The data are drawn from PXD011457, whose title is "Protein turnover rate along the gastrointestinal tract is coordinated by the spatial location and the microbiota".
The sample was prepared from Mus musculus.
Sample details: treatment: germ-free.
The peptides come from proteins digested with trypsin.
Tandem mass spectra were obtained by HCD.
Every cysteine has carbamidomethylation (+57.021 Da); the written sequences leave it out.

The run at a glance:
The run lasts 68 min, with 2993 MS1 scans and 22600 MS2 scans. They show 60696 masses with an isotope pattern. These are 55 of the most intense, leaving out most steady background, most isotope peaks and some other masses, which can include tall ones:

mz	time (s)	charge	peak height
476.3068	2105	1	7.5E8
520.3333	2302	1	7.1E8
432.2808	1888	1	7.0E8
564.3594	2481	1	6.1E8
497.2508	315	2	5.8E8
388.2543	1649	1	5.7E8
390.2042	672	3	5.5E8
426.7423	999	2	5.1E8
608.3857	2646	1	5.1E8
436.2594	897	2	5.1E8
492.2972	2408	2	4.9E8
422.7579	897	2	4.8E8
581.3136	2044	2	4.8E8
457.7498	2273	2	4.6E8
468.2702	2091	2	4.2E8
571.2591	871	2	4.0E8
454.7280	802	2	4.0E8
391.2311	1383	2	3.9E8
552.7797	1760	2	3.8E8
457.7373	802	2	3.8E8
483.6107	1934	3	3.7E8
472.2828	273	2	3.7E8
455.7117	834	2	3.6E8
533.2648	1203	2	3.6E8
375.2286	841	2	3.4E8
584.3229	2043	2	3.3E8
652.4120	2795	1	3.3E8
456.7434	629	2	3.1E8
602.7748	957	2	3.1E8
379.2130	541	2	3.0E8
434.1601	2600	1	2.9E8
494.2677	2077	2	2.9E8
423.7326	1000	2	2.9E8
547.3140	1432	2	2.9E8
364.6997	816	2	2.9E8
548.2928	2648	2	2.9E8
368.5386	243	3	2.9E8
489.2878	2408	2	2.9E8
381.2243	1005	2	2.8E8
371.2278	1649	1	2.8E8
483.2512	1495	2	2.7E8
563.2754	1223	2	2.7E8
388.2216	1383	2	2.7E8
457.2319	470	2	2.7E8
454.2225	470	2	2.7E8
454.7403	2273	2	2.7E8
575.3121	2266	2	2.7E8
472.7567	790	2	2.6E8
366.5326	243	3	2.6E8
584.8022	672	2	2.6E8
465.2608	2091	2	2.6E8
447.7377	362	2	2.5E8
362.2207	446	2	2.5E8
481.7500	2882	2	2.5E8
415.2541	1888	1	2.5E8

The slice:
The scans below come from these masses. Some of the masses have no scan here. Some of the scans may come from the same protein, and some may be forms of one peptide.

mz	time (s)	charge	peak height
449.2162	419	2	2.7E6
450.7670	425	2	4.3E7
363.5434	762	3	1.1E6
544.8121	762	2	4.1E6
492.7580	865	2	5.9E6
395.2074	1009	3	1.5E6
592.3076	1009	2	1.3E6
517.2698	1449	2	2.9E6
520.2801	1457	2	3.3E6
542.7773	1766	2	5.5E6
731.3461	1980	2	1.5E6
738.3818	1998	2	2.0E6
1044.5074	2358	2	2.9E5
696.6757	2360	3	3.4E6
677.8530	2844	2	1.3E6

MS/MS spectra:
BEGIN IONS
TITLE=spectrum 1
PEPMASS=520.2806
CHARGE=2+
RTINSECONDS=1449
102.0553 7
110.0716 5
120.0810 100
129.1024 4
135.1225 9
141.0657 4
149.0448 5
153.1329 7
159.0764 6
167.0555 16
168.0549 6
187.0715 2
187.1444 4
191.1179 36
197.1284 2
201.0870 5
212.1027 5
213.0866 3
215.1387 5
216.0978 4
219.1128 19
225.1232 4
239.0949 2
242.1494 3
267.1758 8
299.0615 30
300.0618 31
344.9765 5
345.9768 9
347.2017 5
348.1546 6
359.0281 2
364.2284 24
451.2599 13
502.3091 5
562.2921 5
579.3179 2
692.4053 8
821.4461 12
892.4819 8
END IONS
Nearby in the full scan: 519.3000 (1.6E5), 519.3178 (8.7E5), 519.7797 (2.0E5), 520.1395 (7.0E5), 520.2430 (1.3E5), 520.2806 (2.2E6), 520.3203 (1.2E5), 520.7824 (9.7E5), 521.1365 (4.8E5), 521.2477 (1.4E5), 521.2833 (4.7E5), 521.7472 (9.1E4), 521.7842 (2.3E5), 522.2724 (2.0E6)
Rank 1: FAELQSPNK[+6.0201] (confidence 0.99)
Ions assigned:
102.0553	Imm-E
120.0810	Imm-F
135.1225	y1-H2O
153.1329	y1
191.1179	a2
201.0870	internal AE
212.1027	internal PN
216.0978	internal QS
219.1128	b2
242.1494	internal LQ
267.1758	y2
347.2017	y3-NH3
348.1546	b3
364.2284	y3
451.2599	y4
562.2921	y5-NH3
579.3179	y5
692.4053	y6
821.4461	y7
892.4819	y8

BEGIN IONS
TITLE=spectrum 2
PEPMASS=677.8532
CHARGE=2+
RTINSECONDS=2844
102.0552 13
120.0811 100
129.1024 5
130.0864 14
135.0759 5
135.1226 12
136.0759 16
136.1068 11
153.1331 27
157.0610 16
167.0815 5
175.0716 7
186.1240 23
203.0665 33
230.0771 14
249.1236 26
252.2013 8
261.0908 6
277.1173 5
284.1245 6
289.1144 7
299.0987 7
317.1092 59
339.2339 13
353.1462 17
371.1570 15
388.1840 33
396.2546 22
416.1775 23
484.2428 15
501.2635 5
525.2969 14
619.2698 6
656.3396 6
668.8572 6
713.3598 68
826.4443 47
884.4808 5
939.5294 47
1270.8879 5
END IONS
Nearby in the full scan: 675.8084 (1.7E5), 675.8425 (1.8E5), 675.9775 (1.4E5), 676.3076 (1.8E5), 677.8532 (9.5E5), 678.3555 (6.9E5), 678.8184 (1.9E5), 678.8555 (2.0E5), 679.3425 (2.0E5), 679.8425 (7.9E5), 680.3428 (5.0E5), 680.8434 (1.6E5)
Rank 1: SDNVLLGMEGSVK[+6.0201] (confidence 0.99)
Ions assigned:
102.0552	Imm-E
135.1226	y1-H2O
136.1068	y1-NH3
153.1331	y1
175.0716	a2
203.0665	b2
230.0771	internal DN
252.2013	y2
261.0908	internal ME
289.1144	a3
299.0987	b3-H2O
317.1092	b3
339.2339	y3
388.1840	a4
396.2546	y4
416.1775	b4
525.2969	y5
656.3396	y6
713.3598	y7
826.4443	y8
939.5294	y9

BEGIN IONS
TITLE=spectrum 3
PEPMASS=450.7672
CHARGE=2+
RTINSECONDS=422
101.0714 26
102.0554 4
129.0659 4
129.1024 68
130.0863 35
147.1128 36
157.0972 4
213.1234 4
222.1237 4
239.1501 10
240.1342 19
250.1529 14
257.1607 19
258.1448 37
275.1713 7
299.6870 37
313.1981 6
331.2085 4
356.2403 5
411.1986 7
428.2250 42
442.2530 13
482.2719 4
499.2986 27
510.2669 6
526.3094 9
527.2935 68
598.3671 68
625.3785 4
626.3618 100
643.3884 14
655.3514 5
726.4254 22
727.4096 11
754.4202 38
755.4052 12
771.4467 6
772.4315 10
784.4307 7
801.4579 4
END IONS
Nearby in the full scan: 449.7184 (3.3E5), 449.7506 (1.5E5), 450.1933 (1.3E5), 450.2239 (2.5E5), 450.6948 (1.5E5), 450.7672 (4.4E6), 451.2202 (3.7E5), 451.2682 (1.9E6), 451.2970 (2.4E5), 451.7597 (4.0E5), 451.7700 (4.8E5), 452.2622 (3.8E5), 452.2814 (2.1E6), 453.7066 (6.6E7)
Rank 1: VGRDVVQK (confidence 0.99)
Ions assigned:
101.0714	Imm-Q
129.1024	a2
130.0863	y1-NH3
147.1128	y1
157.0972	b2
257.1607	y2-H2O
258.1448	y2-NH3
275.1713	y2
313.1981	b3
411.1986	b4-NH3
428.2250	b4
442.2530	p-NH3²⁺
499.2986	a5
510.2669	b5-NH3
527.2935	b5
598.3671	a6
626.3618	b6
726.4254	y6-H2O
727.4096	y6-NH3
754.4202	b7
784.4307	y7-NH3
801.4579	y7

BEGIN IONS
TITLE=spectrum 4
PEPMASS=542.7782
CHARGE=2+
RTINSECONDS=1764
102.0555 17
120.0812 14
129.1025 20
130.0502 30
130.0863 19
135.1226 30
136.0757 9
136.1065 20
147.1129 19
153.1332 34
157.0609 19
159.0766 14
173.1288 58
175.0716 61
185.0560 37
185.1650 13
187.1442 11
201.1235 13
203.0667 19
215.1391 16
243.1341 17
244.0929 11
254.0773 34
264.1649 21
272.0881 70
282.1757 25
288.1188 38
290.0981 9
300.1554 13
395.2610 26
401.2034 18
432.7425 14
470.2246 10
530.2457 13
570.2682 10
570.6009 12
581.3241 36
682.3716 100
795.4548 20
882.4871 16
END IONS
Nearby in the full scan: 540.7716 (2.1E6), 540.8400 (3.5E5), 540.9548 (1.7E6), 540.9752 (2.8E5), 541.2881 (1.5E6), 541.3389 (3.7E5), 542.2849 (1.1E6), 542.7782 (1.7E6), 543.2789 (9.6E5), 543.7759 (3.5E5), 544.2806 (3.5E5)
Rank 1: DSSITGELEK[+6.0201] (confidence 0.99)
Ions assigned:
102.0555	Imm-E
135.1226	y1-H2O
136.1065	y1-NH3
153.1332	y1
159.0766	internal TG
173.1288	internal SI-CO
175.0716	a2
185.0560	b2-H2O
187.1442	internal IT-CO
201.1235	internal SI
203.0667	b2
215.1391	internal IT
243.1341	internal EL
264.1649	y2-H2O
272.0881	b3-H2O
282.1757	y2
288.1188	internal TGE
290.0981	b3
300.1554	internal GEL
395.2610	y3
401.2034	internal ITGE
432.7425	y8-H2O²⁺
581.3241	y5
682.3716	y6
795.4548	y7
882.4871	y8

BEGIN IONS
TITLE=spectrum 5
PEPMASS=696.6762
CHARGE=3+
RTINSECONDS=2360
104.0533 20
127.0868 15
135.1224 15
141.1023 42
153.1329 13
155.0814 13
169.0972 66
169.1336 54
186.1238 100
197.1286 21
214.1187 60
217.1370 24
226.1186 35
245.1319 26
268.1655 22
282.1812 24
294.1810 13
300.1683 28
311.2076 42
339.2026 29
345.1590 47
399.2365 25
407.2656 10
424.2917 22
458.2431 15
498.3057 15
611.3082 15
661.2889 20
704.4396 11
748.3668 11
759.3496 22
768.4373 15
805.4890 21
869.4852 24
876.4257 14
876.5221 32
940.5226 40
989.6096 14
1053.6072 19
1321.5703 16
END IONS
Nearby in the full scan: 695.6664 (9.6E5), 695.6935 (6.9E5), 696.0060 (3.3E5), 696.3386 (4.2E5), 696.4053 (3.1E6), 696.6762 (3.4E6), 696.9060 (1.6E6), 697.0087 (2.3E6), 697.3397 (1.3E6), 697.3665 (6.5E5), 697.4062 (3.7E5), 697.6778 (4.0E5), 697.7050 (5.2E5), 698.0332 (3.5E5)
Rank 1: NVMLLPVGSADDGAHSQNEK[+6.0201] (confidence 0.99)
Ions assigned:
104.0533	Imm-M
135.1224	y1-H2O
153.1329	y1
186.1238	a2
214.1187	b2
345.1590	b3
458.2431	b4
611.3082	y5
661.2889	y13²⁺
748.3668	y6
759.3496	y15²⁺
876.4257	y8
1321.5703	y13

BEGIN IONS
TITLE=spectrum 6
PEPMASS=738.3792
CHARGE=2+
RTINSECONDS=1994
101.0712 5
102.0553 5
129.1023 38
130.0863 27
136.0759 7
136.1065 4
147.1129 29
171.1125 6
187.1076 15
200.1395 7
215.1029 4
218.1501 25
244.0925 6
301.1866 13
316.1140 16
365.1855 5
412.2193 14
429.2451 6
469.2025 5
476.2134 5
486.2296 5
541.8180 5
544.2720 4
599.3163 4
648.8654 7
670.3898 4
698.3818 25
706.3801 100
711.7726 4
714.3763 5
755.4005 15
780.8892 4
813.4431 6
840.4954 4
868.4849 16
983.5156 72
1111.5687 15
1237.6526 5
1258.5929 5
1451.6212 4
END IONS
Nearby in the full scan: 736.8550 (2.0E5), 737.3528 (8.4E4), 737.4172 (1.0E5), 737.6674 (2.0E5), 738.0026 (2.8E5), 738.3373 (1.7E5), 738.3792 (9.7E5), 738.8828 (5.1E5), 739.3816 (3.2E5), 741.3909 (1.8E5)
Rank 1: DVDRIVGLDQM[+15.9949]AK (confidence 0.99)
Ions assigned:
101.0712	Imm-Q
129.1023	y1-H2O
130.0863	y1-NH3
147.1129	y1
171.1125	internal GL
187.1076	a2
200.1395	y2-H2O
215.1029	b2
218.1501	y2
244.0925	internal DQ
301.1866	y3-CH4SO
365.1855	y3
429.2451	y4-CH4SO
469.2025	b4-NH3
476.2134	y4-NH3
486.2296	b4
544.2720	y5-CH4SO
599.3163	b5
670.3898	a6
698.3818	b6
706.3801	p-CH4SO²⁺
714.3763	y7-CH4SO
755.4005	b7
813.4431	y8-CH4SO
840.4954	a8
868.4849	b8
983.5156	b9
1111.5687	b10
1258.5929	b11

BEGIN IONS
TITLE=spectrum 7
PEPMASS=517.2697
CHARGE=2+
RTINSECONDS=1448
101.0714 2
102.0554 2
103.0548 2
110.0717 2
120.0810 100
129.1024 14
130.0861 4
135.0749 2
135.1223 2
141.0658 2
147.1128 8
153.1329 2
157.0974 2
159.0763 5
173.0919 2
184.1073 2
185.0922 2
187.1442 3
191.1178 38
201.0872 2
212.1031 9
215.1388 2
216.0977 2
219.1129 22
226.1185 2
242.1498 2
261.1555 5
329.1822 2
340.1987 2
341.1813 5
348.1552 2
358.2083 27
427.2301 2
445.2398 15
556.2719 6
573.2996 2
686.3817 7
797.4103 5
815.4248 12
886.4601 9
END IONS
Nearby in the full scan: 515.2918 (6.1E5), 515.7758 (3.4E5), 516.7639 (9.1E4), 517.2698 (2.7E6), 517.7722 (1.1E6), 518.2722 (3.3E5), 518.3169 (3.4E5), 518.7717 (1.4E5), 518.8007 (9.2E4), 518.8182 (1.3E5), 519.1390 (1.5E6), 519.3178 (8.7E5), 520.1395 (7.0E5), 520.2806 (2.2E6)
Against scan 1, this peptide measures about 6.02 Da lighter. The peaks in common include scan 1's b2 and b3. Shifted by that mass: scan 1's y1 to 147.1128, y2 to 261.1555, y3 to 358.2083, y4 to 445.2398, y5 to 573.2996.
Rank 1: FAELQSPNK (confidence 0.99)
Ions assigned:
101.0714	Imm-Q
102.0554	Imm-E
120.0810	Imm-F
129.1024	y1-H2O
130.0861	y1-NH3
147.1128	y1
157.0974	internal SP-CO
173.0919	internal AE-CO
184.1073	internal PN-CO
185.0922	internal SP
191.1178	a2
201.0872	internal AE
212.1031	internal PN
216.0977	internal QS
219.1129	b2
242.1498	internal LQ
261.1555	y2
329.1822	internal LQS
340.1987	y3-H2O
341.1813	y3-NH3
348.1552	b3
358.2083	y3
427.2301	y4-H2O
445.2398	y4
556.2719	y5-NH3
573.2996	y5
686.3817	y6
797.4103	y7-H2O
815.4248	y7
886.4601	y8

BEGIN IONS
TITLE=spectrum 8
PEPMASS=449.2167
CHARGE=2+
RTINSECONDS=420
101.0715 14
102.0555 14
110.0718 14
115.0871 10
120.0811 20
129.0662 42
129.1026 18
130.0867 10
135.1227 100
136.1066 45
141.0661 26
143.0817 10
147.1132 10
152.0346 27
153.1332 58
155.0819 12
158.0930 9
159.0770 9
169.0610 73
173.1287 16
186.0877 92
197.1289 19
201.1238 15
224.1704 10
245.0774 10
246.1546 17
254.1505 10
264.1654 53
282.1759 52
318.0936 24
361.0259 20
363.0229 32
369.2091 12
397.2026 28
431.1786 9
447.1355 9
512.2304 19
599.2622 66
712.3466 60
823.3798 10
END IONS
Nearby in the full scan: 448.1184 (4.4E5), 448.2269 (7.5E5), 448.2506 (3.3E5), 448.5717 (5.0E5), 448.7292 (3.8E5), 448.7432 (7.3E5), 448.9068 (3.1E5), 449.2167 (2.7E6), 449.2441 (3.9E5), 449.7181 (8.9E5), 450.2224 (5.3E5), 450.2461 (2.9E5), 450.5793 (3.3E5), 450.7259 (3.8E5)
Rank 1: GQLSDDEK[+6.0201] (confidence 0.99)
Ions assigned:
101.0715	Imm-Q
102.0555	Imm-E
135.1227	y1-H2O
136.1066	y1-NH3
153.1332	y1
158.0930	a2
169.0610	b2-NH3
173.1287	internal LS-CO
186.0877	b2
201.1238	internal LS
245.0774	internal DE
264.1654	y2-H2O
282.1759	y2
318.0936	internal SDD
397.2026	y3
431.1786	internal LSDD
447.1355	internal SDDE
512.2304	y4
599.2622	y5
712.3466	y6
823.3798	y7-NH3

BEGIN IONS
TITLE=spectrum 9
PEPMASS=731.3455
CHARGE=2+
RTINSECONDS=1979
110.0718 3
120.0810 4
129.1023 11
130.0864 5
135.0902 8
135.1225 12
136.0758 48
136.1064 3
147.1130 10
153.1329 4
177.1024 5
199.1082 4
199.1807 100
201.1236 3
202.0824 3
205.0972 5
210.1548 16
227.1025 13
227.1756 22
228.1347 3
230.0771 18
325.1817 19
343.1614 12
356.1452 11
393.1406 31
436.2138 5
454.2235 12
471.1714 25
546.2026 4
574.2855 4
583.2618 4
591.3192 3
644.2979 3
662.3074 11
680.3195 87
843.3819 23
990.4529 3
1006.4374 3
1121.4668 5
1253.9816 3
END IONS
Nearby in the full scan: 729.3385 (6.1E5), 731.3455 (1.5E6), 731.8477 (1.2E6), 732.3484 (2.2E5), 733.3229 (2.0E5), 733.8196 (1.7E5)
Rank 1: IINDYYPEEDGK[+6.0201] (confidence 0.99)
Ions assigned:
135.1225	y1-H2O
136.0758	Imm-Y
136.1064	y1-NH3
153.1329	y1
199.1082	internal PE-CO
199.1807	a2
202.0824	internal ND-CO
210.1548	y2
227.1025	internal PE
227.1756	b2
228.1347	internal IN
230.0771	internal ND
325.1817	y3
343.1614	internal IND
356.1452	internal PEE
393.1406	internal NDY
436.2138	y4-H2O
454.2235	y4
471.1714	internal PEED
583.2618	y5
662.3074	y6-H2O
680.3195	y6
843.3819	y7
990.4529	b8-H2O
1006.4374	y8
1121.4668	y9

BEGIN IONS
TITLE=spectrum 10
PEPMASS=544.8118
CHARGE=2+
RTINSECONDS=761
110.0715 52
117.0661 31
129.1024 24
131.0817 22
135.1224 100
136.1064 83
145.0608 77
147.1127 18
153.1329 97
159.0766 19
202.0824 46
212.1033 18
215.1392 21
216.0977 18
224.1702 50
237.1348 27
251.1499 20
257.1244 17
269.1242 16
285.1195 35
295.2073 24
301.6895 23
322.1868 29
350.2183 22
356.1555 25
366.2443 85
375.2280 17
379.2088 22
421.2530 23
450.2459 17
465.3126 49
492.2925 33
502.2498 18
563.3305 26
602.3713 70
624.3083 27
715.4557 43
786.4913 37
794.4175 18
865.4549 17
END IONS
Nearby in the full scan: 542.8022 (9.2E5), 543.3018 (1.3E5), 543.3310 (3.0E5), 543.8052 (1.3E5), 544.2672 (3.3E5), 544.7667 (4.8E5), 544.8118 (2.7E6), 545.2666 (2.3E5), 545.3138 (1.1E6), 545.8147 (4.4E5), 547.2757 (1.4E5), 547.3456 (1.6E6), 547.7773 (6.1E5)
Rank 1: SGGTALHVAAAK[+6.0201] (confidence 0.99)
Ions assigned:
110.0715	Imm-H
117.0661	a2
131.0817	internal GT-CO
135.1224	y1-H2O
136.1064	y1-NH3
145.0608	b2
153.1329	y1
159.0766	internal GT
202.0824	b3
216.0977	internal GGT
224.1702	y2
237.1348	internal HV
251.1499	internal LH
285.1195	b4-H2O
295.2073	y3
301.6895	y6²⁺
322.1868	internal ALH
350.2183	internal LHV
356.1555	b5-H2O
366.2443	y4
379.2088	internal HVAA
421.2530	internal ALHV
465.3126	y5
492.2925	y11-H2O²⁺
602.3713	y6
624.3083	b7
715.4557	y7
786.4913	y8
794.4175	b9
865.4549	b10

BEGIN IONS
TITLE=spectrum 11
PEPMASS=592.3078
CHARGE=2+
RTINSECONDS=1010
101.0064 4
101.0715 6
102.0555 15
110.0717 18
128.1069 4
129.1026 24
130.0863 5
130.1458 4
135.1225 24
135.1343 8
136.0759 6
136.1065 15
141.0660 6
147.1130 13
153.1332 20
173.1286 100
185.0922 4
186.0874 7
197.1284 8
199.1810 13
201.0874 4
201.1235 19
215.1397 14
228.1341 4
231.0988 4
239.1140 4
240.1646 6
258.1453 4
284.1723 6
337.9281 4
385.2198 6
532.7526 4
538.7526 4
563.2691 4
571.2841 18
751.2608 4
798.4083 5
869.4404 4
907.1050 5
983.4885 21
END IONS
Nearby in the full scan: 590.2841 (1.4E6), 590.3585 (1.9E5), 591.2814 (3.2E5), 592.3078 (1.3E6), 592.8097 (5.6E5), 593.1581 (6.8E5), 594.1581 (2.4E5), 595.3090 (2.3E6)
Rank 1: SLGGANLGETHK (confidence 0.99)
Ions assigned:
102.0555	Imm-E
110.0717	Imm-H
129.1026	y1-H2O
130.0863	y1-NH3
147.1130	y1
173.1286	a2
186.0874	internal AN
201.1235	b2
228.1341	internal NL
231.0988	internal ET
239.1140	internal TH
258.1453	b3
284.1723	y2
385.2198	y3
571.2841	y5
798.4083	y7
869.4404	y8
983.4885	y10

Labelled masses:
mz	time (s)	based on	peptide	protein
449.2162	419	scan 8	GQLSDDEK[+6.0201]	Myh11
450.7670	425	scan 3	VGRDVVQK	Myh11
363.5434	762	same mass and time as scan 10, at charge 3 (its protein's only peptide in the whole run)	SGGTALHVAAAK[+6.0201]	Ppp1r12a (rests on one peptide)
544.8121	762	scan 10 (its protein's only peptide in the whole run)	SGGTALHVAAAK[+6.0201]	Ppp1r12a (rests on one peptide)
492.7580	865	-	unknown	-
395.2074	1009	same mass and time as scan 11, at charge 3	SLGGANLGETHK	Cuzd1
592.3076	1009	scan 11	SLGGANLGETHK	Cuzd1
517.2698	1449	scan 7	FAELQSPNK	Cndp2
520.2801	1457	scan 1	FAELQSPNK[+6.0201]	Cndp2
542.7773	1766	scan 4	DSSITGELEK[+6.0201]	Myh11
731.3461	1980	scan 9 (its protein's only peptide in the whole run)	IINDYYPEEDGK[+6.0201]	Eif3b (rests on one peptide)
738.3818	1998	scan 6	DVDRIVGLDQM[+15.9949]AK	Myh11
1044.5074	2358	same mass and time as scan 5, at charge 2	NVMLLPVGSADDGAHSQNEK[+6.0201]	Cndp2
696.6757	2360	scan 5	NVMLLPVGSADDGAHSQNEK[+6.0201]	Cndp2
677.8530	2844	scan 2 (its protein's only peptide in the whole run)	SDNVLLGMEGSVK[+6.0201]	Pak2 (rests on one peptide)

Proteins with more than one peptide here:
- Scans 1, 5 and 7: 2 peptides of Cytosolic non-specific dipeptidase (Cndp2, Q9D1A2). These scans cover residues 365-373 and 431-450 of its 475 residues.
- Scans 3, 4, 6 and 8: 4 peptides of Myosin-11 (Myh11, O08638). These scans cover residues 5-12, 207-216, 403-410 and 621-633 of its 1972 residues.